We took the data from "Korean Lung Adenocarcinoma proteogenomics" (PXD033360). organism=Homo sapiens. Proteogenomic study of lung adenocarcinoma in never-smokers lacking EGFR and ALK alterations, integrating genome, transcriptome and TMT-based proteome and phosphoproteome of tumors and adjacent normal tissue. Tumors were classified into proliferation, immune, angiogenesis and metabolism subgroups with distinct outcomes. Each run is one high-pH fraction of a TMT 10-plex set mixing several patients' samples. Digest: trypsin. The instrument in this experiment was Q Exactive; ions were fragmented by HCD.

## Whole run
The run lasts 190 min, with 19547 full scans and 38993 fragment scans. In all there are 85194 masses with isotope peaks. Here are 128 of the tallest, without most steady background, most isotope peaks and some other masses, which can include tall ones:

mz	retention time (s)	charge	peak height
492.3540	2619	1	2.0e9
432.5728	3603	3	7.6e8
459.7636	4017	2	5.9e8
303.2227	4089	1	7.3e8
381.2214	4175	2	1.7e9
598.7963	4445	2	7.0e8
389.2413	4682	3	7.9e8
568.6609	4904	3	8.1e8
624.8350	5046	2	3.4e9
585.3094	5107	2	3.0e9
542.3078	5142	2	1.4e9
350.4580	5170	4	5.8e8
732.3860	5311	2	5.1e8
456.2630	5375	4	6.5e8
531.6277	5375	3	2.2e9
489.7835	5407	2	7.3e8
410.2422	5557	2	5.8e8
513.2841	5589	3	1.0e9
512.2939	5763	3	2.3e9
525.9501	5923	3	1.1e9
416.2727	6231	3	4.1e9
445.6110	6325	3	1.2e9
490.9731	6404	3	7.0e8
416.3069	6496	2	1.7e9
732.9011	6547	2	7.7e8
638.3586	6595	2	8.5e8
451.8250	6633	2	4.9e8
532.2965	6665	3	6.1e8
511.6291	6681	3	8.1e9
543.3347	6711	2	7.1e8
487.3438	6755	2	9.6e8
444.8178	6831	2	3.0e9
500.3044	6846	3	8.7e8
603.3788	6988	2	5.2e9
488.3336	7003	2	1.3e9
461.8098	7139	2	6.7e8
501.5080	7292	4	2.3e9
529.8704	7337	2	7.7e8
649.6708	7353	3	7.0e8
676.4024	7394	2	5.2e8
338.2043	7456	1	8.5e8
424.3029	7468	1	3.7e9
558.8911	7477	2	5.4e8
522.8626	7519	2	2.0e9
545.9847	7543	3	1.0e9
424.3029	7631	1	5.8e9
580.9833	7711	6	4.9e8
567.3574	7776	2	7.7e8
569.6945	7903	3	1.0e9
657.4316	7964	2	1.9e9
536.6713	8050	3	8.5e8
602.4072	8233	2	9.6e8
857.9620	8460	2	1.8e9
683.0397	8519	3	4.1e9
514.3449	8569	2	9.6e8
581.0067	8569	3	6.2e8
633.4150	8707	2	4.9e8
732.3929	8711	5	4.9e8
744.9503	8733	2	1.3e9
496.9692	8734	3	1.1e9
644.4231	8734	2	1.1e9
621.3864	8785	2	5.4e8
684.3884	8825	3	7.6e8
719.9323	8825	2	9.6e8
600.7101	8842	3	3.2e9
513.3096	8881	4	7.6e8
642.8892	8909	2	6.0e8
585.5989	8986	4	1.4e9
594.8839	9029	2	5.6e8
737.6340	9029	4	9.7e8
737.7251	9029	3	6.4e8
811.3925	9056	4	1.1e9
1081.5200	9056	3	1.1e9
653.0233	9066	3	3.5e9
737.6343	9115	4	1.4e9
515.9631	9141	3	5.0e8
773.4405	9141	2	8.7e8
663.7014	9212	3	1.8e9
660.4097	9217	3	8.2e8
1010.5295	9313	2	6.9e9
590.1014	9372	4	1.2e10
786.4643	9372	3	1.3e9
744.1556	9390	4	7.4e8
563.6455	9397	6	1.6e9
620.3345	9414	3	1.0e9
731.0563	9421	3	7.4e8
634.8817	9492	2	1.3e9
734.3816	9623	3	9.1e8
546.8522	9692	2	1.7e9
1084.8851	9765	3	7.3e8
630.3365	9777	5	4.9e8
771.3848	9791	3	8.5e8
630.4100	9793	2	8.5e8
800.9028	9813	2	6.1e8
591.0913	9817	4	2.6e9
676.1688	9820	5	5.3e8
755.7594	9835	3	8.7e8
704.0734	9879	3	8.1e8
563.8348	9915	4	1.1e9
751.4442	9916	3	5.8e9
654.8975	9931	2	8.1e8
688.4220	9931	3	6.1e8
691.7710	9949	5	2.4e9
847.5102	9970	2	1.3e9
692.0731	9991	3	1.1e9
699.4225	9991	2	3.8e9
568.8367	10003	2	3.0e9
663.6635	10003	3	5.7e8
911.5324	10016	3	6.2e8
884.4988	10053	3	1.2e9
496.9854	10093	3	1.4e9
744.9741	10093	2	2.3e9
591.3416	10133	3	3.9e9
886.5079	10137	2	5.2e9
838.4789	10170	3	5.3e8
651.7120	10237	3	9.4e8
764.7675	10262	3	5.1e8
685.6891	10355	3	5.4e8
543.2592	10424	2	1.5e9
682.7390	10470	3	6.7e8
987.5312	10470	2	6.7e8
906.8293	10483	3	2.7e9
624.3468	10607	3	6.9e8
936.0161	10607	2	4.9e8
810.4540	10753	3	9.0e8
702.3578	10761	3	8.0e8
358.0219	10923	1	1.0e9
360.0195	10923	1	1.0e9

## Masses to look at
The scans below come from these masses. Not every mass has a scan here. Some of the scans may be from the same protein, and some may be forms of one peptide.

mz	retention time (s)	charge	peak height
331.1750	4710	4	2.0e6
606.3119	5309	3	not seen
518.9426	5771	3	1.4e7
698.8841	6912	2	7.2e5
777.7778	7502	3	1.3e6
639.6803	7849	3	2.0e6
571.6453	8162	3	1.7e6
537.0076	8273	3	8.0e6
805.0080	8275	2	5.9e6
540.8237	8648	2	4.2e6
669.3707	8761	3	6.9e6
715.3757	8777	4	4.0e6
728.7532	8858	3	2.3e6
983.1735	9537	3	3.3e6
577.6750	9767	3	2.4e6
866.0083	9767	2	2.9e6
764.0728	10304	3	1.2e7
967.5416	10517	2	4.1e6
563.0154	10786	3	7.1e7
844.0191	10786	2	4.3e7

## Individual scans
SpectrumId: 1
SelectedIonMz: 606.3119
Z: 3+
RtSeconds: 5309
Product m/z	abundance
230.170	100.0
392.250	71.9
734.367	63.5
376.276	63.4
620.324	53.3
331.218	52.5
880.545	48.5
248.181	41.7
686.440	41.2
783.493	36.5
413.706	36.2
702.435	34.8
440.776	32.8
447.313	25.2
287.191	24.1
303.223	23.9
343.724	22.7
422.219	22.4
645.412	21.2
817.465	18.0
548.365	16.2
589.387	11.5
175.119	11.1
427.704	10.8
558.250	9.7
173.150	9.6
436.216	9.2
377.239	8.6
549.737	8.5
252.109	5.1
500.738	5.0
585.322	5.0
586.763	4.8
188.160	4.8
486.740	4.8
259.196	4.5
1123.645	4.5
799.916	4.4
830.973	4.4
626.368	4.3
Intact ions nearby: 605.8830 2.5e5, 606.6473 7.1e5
Possible peptides:
1) (+229.16)-FQDNHEDGPTAK(+229.16) [confident, 99%]
Annotation: 230.170 whole tag, 376.276 y1+, 377.239 b1+, 427.704 b5-NH3++, 436.216 b5++, 447.313 y2+, 500.738 b6++, 548.365 y3+, 549.737 b7-NH3++, 558.250 b7++, 586.763 b8++, 620.324 b3+, 645.412 y4+, 702.435 y5+, 734.367 b4+, 817.465 y6+

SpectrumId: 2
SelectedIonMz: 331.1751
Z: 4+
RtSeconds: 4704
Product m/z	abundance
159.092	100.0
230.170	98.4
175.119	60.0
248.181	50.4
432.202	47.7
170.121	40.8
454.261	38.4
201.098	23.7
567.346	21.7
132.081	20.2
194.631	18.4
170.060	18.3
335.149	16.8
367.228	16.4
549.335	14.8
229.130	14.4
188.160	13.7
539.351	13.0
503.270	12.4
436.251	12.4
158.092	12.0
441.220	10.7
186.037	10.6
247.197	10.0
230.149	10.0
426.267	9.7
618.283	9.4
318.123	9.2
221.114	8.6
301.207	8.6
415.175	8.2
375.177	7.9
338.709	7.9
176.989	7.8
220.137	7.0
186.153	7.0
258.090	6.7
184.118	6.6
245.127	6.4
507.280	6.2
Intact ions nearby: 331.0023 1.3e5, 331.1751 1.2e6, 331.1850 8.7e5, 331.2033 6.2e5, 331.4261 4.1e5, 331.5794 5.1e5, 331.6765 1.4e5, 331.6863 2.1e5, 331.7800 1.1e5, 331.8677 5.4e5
Possible peptides:
1) (+229.16)-HSIHWPC(+57.02)R [confident, 99%]
Annotation: 158.092 y1-NH3+, 159.092 imm W, 175.119 y1+, 184.118 b1++, 230.170 whole tag, 258.090 internal-PC(+57.02), 318.123 y2-NH3+, 335.149 y2+, 367.228 b1+, 415.175 y3-NH3+, 426.267 a2+, 432.202 y3+, 436.251 b2-H2O+, 454.261 b2+, 539.351 a3+, 549.335 b3-H2O+, 567.346 b3+, 618.283 y4+

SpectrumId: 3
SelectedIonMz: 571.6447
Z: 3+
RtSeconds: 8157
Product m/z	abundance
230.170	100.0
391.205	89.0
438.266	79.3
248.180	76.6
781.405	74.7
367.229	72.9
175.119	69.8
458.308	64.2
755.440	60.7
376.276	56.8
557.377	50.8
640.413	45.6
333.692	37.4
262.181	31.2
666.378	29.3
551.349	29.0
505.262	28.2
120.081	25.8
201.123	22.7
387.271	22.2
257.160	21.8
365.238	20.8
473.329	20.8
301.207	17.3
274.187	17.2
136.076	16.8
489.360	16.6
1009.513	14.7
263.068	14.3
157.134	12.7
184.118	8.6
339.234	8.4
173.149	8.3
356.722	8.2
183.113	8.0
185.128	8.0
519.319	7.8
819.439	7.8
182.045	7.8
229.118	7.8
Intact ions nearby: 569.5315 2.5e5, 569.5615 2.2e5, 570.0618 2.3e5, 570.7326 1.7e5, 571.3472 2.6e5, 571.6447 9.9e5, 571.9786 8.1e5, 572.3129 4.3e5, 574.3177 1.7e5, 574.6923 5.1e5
Possible peptides:
1) (+229.16)-HALDDLDM(+15.99)VAIVR [confident, 99%]
Annotation: 157.134 internal-AL-CO, 175.119 y1+, 184.118 b1++, 185.128 internal-AL, 201.123 internal-LD-CO, 229.118 internal-LD, 230.170 whole tag, 257.160 y2-NH3+, 263.068 internal-DM(+15.99), 274.187 y2+, 333.692 b4++, 339.234 a1+, 367.229 b1+, 387.271 y3+, 391.205 b5++, 438.266 b2+, 458.308 y4+, 505.262 b7++, 551.349 b3+, 557.377 y5+, 640.413 y6-CH4SO+, 666.378 b4+, 755.440 y7-CH4SO+, 781.405 b5+, 819.439 y7+, 1009.513 b7+

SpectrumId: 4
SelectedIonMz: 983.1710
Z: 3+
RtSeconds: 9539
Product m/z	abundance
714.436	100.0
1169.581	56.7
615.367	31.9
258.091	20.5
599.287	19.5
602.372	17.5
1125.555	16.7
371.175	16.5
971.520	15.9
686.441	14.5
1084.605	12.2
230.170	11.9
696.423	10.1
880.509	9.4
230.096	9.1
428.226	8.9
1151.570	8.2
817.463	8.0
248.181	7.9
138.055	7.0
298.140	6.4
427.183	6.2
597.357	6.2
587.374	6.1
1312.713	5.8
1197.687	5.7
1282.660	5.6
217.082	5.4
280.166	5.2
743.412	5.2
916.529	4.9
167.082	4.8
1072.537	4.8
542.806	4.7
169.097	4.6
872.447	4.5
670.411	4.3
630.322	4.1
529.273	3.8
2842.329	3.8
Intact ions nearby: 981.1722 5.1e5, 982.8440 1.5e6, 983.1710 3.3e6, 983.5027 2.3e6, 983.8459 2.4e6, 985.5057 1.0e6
Possible peptides:
1) (+229.16)-LNGTVPC(+57.02)LLDTSTIPAEELTM(+15.99)SPSR [fairly confident, 90%]
Annotation: 230.170 whole tag, 298.140 internal-PAE, 371.175 internal-PC(+57.02)L, 427.183 internal-PAEE, 428.226 y4-H2O+, 529.273 y5-CH4SO+, 587.374 a4+, 597.357 b4-H2O+, 599.287 internal-PC(+57.02)LLD, 615.367 b4+, 630.322 y6-CH4SO+, 686.441 a5+, 696.423 b5-H2O+, 714.436 b5+, 872.447 y8-CH4SO+, 971.520 b7+, 1084.605 b8+, 1169.581 y11-CH4SO+, 1197.687 b9+, 1282.660 y12-CH4SO+, 1312.713 b10+

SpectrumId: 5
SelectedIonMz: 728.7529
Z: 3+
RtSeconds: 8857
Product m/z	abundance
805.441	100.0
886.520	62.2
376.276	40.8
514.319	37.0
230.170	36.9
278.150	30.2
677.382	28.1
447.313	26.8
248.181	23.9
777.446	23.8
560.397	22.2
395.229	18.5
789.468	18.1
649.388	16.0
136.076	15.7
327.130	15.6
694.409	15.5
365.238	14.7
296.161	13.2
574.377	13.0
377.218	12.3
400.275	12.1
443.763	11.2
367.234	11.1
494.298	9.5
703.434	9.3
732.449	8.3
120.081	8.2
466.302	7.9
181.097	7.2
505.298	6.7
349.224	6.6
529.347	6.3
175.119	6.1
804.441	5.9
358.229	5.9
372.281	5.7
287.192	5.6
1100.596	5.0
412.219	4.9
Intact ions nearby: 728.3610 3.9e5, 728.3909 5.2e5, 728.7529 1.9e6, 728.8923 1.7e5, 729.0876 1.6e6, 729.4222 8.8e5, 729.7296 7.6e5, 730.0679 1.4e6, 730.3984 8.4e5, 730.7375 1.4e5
Possible peptides:
1) (+229.16)-GINYQPPTVVPGGDLAK(+229.16) [confident, 99%]
Annotation: 136.076 imm Y, 230.170 whole tag, 278.150 internal-PPT-H2O, 287.192 b1+, 296.161 internal-PPT, 327.130 internal-PGGD, 372.281 a2+, 376.276 y1+, 395.229 internal-PPTV, 400.275 b2+, 443.763 y7++, 447.313 y2+, 494.298 internal-PPTVV, 514.319 b3+, 560.397 y3+, 649.388 a4+, 677.382 b4+, 732.449 y5+, 777.446 a5+, 789.468 y6+, 805.441 b5+, 886.520 y7+, 1100.596 b8+

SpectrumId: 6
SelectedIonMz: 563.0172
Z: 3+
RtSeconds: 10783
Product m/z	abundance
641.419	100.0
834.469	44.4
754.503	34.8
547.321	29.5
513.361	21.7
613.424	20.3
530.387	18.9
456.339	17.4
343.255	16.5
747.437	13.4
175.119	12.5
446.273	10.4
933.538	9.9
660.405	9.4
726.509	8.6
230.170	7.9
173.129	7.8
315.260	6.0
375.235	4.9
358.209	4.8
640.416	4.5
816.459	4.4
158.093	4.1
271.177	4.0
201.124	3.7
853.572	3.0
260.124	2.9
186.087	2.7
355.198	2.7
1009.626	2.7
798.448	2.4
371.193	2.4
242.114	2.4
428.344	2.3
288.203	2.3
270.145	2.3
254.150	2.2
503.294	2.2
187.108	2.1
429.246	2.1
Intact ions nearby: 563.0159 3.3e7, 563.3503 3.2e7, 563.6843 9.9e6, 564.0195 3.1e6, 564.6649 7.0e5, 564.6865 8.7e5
Possible peptides:
1) (+229.16)-LIGQIVSSITASLR [confident, 99%]
Annotation: 158.093 y1-NH3+, 173.129 internal-SI-CO, 175.119 y1+, 186.087 internal-GQ, 187.108 internal-VS, 201.124 internal-SI, 230.170 whole tag, 242.114 internal-TAS-H2O, 260.124 internal-TAS, 271.177 y2-NH3+, 288.203 y2+, 315.260 a1+, 343.255 b1+, 358.209 y3-NH3+, 375.235 y3+, 428.344 a2+, 429.246 y4-NH3+, 446.273 y4+, 456.339 b2+, 513.361 b3+, 547.321 y5+, 613.424 a4+, 641.419 b4+, 660.405 y6+, 726.509 a5+, 747.437 y7+, 754.503 b5+, 816.459 y8-H2O+, 834.469 y8+, 853.572 b6+, 933.538 y9+, 1009.626 b8-H2O+

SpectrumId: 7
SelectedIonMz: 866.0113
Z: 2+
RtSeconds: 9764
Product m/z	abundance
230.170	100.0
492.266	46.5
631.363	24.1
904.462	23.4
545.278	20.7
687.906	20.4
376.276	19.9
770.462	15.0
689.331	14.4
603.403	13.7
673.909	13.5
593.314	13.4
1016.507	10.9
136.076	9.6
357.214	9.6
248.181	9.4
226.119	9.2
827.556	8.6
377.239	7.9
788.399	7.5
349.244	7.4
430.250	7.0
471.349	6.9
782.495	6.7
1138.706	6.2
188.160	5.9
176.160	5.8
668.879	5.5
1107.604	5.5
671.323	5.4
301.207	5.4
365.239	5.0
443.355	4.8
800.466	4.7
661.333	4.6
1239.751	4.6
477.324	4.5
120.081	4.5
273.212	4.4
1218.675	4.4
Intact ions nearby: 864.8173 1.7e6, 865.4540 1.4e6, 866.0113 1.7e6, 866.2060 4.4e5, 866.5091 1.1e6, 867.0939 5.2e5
Possible peptides:
1) (+229.16)-FDTPVDK(+229.16)LPQL [confident, 99%]
Annotation: 120.081 imm F, 230.170 whole tag, 349.244 a1+, 357.214 y3+, 377.239 b1+, 492.266 b2+, 593.314 b3+, 631.363 b7++, 687.906 b8++, 782.495 internal-PVDK(+229.16)L, 800.466 b10++, 827.556 y5+, 904.462 b6+, 1138.706 y8+, 1239.751 y9+

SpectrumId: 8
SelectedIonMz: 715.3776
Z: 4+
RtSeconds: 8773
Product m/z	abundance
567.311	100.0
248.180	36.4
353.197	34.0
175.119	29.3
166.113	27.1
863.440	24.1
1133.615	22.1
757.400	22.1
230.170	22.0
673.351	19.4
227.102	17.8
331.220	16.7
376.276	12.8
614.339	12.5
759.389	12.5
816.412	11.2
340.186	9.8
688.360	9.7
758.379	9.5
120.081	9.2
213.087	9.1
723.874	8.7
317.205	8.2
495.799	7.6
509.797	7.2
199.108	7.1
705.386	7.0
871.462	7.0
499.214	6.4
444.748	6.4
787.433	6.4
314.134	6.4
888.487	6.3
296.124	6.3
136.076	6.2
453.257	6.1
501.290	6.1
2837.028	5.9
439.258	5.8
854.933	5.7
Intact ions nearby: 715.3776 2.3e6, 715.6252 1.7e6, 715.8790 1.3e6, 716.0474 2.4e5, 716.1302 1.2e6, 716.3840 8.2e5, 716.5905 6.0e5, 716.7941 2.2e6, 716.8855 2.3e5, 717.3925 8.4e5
Possible peptides:
1) (+229.16)-FRGDVTLDPDTANPELILSEDRR [confident, 99%]
Annotation: 120.081 imm F, 166.113 y2++, 175.119 y1+, 199.108 internal-PE-CO, 213.087 internal-DP, 227.102 internal-PE, 230.170 whole tag, 296.124 internal-PDT-H2O, 314.134 internal-PDT, 331.220 y2+, 340.186 internal-PEL, 353.197 b4++, 444.748 y7++, 453.257 b6++, 499.214 internal-PDTAN, 501.290 y8++, 509.797 b7++, 567.311 b8++, 614.339 y10++, 673.351 b10++, 688.360 b4-NH3+, 705.386 b4+, 723.874 b11++, 757.400 y13++, 758.379 y6-NH3+, 759.389 b12++, 787.433 b5-NH3+, 816.412 b13++, 854.933 y15-NH3++, 863.440 y15++, 871.462 y7-NH3+, 888.487 y7+, 1133.615 b8+

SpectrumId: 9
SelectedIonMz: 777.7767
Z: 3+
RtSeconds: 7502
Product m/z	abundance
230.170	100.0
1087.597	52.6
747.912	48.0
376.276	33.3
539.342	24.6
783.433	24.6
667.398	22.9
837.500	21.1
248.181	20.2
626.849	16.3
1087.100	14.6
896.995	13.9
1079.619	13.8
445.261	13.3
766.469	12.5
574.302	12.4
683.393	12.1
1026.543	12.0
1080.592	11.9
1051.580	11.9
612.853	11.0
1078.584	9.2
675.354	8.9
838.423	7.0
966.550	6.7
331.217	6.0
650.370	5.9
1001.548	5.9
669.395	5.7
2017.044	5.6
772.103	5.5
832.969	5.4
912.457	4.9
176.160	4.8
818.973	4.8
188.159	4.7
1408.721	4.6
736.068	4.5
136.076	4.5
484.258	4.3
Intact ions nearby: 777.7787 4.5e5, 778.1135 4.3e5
Possible peptides:
1) (+229.16)-TNETYGK(+229.16)LEAVQYK(+229.16) [confident, 99%]
Annotation: 136.076 imm Y, 230.170 whole tag, 331.217 b1+, 376.276 y1+, 445.261 b2+, 539.342 y2+, 574.302 b3+, 626.849 b7++, 650.370 y3-NH3+, 667.398 y3+, 675.354 b4+, 683.393 b8++, 747.912 b9++, 766.469 y4+, 772.103 precursor-NH3+++, 783.433 b10++, 832.969 b11++, 837.500 y5+, 838.423 b5+, 896.995 b12++, 966.550 y6+, 1079.619 y7+

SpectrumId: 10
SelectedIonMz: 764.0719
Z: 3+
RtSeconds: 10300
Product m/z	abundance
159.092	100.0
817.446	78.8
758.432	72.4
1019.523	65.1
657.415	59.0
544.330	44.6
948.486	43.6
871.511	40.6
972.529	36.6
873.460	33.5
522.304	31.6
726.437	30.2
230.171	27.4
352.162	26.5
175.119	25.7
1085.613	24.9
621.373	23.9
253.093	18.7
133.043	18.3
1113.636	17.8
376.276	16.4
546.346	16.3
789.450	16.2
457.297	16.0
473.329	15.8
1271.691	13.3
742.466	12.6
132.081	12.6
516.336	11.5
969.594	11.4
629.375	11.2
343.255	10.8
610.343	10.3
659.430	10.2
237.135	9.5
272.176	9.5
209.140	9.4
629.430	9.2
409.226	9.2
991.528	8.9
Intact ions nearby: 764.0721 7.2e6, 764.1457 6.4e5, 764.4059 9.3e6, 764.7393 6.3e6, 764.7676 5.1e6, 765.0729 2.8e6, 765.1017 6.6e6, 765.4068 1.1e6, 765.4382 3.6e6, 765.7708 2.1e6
Possible peptides:
1) (+229.16)-LNSLC(+57.02)MAWLVDHVYAIR [confident, 99%]
Annotation: 133.043 imm C(cam), 159.092 imm W, 175.119 y1+, 209.140 internal-HV-CO, 230.171 whole tag, 237.135 internal-HV, 253.093 internal-DH, 343.255 b1+, 352.162 internal-VDH, 457.297 b2+, 516.336 a3+, 522.304 y4+, 544.330 b3+, 621.373 y5+, 657.415 b4+, 758.432 y6+, 789.450 a5+, 817.446 b5+, 873.460 y7+, 948.486 b6+, 972.529 y8+, 991.528 a7+, 1019.523 b7+, 1085.613 y9+, 1271.691 y10+
Likely also present: (+229.16)-TLQGLEIELQSQLSM(+15.99)K(+229.16) (3+), giving 376.276 y1+, 610.343 y3+, 742.466 b5+, 871.511 b6+, 1113.636 b8+

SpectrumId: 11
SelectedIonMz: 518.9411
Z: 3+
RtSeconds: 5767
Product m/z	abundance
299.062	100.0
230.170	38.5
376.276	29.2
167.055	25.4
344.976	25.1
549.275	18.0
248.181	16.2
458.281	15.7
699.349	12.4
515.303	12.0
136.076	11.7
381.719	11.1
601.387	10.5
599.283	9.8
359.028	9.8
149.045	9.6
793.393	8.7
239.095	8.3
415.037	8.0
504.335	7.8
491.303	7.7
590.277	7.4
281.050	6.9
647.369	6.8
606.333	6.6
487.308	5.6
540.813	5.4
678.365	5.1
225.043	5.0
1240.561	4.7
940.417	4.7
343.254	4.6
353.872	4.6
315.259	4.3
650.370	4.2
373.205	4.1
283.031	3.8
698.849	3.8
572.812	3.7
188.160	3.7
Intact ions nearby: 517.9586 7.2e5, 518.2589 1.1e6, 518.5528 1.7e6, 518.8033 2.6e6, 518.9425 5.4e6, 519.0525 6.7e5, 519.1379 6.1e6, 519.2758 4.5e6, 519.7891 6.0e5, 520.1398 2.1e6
Possible peptides:
1) (+229.16)-LDGYDRDDK(+229.16) [confident, 99%]
Annotation: 136.076 imm Y, 230.170 whole tag, 315.259 a1+, 343.254 b1+, 373.205 y4-NH3++, 376.276 y1+, 381.719 y4++, 458.281 b2+, 487.308 a3+, 491.303 y2+, 515.303 b3+, 549.275 y7++, 590.277 b8++, 606.333 y3+, 650.370 a4+, 678.365 b4+, 793.393 b5+

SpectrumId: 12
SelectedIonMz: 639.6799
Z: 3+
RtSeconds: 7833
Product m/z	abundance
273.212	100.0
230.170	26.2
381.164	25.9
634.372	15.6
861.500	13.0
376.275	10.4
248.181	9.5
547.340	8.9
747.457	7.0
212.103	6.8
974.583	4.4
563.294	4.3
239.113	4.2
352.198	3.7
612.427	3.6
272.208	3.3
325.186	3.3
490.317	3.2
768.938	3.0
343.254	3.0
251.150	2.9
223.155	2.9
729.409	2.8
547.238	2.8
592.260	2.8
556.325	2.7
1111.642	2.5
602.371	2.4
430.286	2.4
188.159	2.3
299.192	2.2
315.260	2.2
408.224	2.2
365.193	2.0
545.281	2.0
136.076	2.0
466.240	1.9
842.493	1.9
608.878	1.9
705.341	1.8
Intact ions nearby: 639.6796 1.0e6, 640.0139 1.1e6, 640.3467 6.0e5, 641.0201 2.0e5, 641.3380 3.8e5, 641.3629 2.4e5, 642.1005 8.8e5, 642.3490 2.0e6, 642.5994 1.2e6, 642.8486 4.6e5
Possible peptides:
1) (+229.16)-C(+47.98)PNLTHLNLSGNK(+229.16) [fairly confident, 90%]
Annotation: 230.170 whole tag, 325.186 internal-PNL, 352.198 internal-LTH, 365.193 internal-HLN, 376.275 y1+, 381.164 b1+, 466.240 internal-NLTH, 490.317 y2+, 547.340 y3+, 556.325 y8++, 563.294 internal-PNLTH, 592.260 b3+, 634.372 y4+, 705.341 b4+, 747.457 y5+, 768.938 y12++, 861.500 y6+, 974.583 y7+, 1111.642 y8+

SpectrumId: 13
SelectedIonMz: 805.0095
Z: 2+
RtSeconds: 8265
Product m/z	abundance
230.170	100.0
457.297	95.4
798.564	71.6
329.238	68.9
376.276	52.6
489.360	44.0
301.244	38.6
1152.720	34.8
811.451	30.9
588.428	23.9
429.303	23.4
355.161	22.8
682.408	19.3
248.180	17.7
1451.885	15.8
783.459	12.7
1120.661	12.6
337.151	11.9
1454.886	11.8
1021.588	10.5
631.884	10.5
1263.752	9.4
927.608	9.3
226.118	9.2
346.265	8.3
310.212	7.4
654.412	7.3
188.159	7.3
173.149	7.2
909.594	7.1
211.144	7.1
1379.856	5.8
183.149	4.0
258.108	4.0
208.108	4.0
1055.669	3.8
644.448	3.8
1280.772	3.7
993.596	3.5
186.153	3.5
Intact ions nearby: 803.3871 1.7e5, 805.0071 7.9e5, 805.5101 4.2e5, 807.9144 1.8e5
Possible peptides:
1) (+229.16)-VQPQEPLVLK(+229.16) [confident, 99%]
Annotation: 183.149 internal-PL-CO, 211.144 internal-PL, 226.118 internal-QP, 230.170 whole tag, 258.108 internal-QE, 301.244 a1+, 310.212 internal-PLV, 329.238 b1+, 337.151 internal-PQE-H2O, 355.161 internal-PQE, 376.276 y1+, 429.303 a2+, 457.297 b2+, 489.360 y2+, 588.428 y3+, 631.884 y9-H2O++, 654.412 a4+, 682.408 b4+, 783.459 a5+, 798.564 y5+, 811.451 b5+, 909.594 y6-H2O+, 927.608 y6+, 993.596 a7+, 1021.588 b7+, 1055.669 y7+, 1120.661 b8+, 1152.720 y8+, 1263.752 y9-NH3+, 1280.772 y9+

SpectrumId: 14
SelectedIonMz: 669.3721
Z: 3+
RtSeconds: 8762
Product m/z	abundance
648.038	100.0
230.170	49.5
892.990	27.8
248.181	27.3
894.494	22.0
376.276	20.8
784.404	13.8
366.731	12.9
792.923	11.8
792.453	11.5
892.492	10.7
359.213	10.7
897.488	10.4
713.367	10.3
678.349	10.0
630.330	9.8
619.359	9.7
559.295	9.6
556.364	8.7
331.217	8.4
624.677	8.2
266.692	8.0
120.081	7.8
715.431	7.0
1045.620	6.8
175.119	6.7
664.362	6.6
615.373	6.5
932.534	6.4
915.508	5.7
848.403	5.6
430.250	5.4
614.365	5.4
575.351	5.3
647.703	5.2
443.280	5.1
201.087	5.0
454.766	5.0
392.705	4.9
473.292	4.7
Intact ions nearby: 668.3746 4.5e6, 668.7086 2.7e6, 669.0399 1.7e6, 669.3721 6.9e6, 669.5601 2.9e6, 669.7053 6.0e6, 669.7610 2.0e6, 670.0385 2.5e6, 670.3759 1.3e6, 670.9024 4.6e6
Possible peptides:
1) (+229.16)-EAEAM(+15.99)ALLAEAERK(+229.16) [confident, 99%]
Annotation: 230.170 whole tag, 266.692 y2++, 331.217 y3++, 359.213 b1+, 366.731 y4++, 376.276 y1+, 430.250 b2+, 559.295 b3+, 615.373 y9++, 630.330 b4+, 648.038 precursor-CH4SO+++, 713.367 b5-CH4SO+, 715.431 y4-NH3+, 784.404 b6-CH4SO+, 848.403 b6+, 897.488 b7-CH4SO+, 915.508 y6-NH3+, 932.534 y6+, 1045.620 y7+

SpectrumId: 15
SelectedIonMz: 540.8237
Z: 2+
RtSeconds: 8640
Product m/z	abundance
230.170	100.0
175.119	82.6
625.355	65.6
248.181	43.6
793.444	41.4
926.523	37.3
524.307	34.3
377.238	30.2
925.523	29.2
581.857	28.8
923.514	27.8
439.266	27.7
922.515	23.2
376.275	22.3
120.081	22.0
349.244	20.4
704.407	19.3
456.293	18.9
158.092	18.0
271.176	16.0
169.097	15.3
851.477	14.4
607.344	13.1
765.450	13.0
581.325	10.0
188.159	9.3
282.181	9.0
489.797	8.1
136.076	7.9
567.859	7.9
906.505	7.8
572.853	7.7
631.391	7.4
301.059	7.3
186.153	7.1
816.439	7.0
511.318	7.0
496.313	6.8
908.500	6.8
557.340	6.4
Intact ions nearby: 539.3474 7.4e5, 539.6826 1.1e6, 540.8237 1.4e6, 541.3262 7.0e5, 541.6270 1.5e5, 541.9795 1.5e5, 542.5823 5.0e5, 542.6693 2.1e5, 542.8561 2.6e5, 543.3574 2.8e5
Possible peptides:
1) (+229.16)-FFTPAIR [confident, 98%]
Annotation: 120.081 imm F, 158.092 y1-NH3+, 169.097 internal-PA, 175.119 y1+, 230.170 whole tag, 271.176 y2-NH3+, 282.181 internal-PAI, 349.244 a1+, 377.238 b1+, 439.266 y4-NH3+, 456.293 y4+, 496.313 a2+, 524.307 b2+, 557.340 y5+, 607.344 b3-H2O+, 625.355 b3+, 704.407 y6+, 765.450 a5+, 793.444 b5+

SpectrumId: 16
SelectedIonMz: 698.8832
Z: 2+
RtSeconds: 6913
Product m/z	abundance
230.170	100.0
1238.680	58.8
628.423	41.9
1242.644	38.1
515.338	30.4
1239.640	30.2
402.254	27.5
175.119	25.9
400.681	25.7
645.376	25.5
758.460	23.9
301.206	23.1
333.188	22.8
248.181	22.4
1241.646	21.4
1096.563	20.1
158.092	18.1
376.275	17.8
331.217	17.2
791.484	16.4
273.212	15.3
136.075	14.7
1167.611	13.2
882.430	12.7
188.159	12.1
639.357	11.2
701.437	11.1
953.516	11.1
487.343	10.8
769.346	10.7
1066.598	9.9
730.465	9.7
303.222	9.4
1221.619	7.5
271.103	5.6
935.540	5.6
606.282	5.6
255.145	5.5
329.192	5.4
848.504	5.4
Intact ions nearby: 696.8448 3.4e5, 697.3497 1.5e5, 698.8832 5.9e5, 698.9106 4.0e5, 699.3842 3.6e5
Possible peptides:
1) (+229.16)-ATILYGSETGR [confident, 99%]
Annotation: 136.075 imm Y, 158.092 y1-NH3+, 175.119 y1+, 230.170 whole tag, 273.212 a1+, 301.206 b1+, 333.188 y3+, 402.254 b2+, 487.343 a3+, 515.338 b3+, 606.282 y6+, 628.423 b4+, 769.346 y7+, 791.484 b5+, 848.504 b6+, 882.430 y8+, 935.540 b7+, 1096.563 y10+

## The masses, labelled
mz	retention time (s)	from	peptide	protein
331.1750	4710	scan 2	(+229.16)-HSIHWPC(+57.02)R	XRCC5
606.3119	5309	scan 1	(+229.16)-FQDNHEDGPTAK(+229.16)	XRCC5
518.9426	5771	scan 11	(+229.16)-LDGYDRDDK(+229.16)	ANP32A
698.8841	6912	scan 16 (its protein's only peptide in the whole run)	(+229.16)-ATILYGSETGR	NOS3 (rests on one peptide)
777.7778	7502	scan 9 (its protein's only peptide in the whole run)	(+229.16)-TNETYGK(+229.16)LEAVQYK(+229.16)	CSTA (rests on one peptide)
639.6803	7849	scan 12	(+229.16)-C(+47.98)PNLTHLNLSGNK(+229.16)	ANP32A
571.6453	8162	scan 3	(+229.16)-HALDDLDM(+15.99)VAIVR	XRCC5
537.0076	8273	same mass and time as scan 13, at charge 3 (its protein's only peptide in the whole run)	(+229.16)-VQPQEPLVLK(+229.16)	SPINT1 (rests on one peptide)
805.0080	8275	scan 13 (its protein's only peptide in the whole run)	(+229.16)-VQPQEPLVLK(+229.16)	SPINT1 (rests on one peptide)
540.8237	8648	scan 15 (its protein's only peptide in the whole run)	(+229.16)-FFTPAIR	RNASEH2C (rests on one peptide)
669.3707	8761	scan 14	(+229.16)-EAEAM(+15.99)ALLAEAERK(+229.16)	NAPA
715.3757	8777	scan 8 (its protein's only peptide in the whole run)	(+229.16)-FRGDVTLDPDTANPELILSEDRR	TRIM11 (rests on one peptide)
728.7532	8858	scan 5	(+229.16)-GINYQPPTVVPGGDLAK(+229.16)	TUBA1A (or a close relative)
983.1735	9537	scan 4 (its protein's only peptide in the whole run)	(+229.16)-LNGTVPC(+57.02)LLDTSTIPAEELTM(+15.99)SPSR	STRADA (rests on one peptide)
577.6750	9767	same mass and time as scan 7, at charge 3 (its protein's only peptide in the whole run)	(+229.16)-FDTPVDK(+229.16)LPQL	GTF2B (rests on one peptide)
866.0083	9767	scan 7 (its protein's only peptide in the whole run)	(+229.16)-FDTPVDK(+229.16)LPQL	GTF2B (rests on one peptide)
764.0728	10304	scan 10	(+229.16)-LNSLC(+57.02)MAWLVDHVYAIR	PPP2R1A (or a close relative)
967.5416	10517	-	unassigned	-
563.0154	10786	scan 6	(+229.16)-LIGQIVSSITASLR	TUBA1A (or a close relative)
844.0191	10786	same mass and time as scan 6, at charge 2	(+229.16)-LIGQIVSSITASLR	TUBA1A (or a close relative)

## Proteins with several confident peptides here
- Scans 1, 2 and 3: 3 peptides of X-ray repair cross-complementing protein 5 (XRCC5, P13010). These scans cover residues 243-250, 382-394 and 554-565 of its 732 residues.
- Scans 5 and 6: 2 peptides of Tubulin alpha-1A chain (TUBA1A, Q71U36). These scans cover residues 230-243 and 354-370 of its 451 residues. Each could also come from a close relative.
- Scans 11 and 12: 2 peptides of Acidic leucine-rich nuclear phosphoprotein 32 family member A (ANP32A, P39687). These scans cover residues 87-99 and 145-153 of its 249 residues.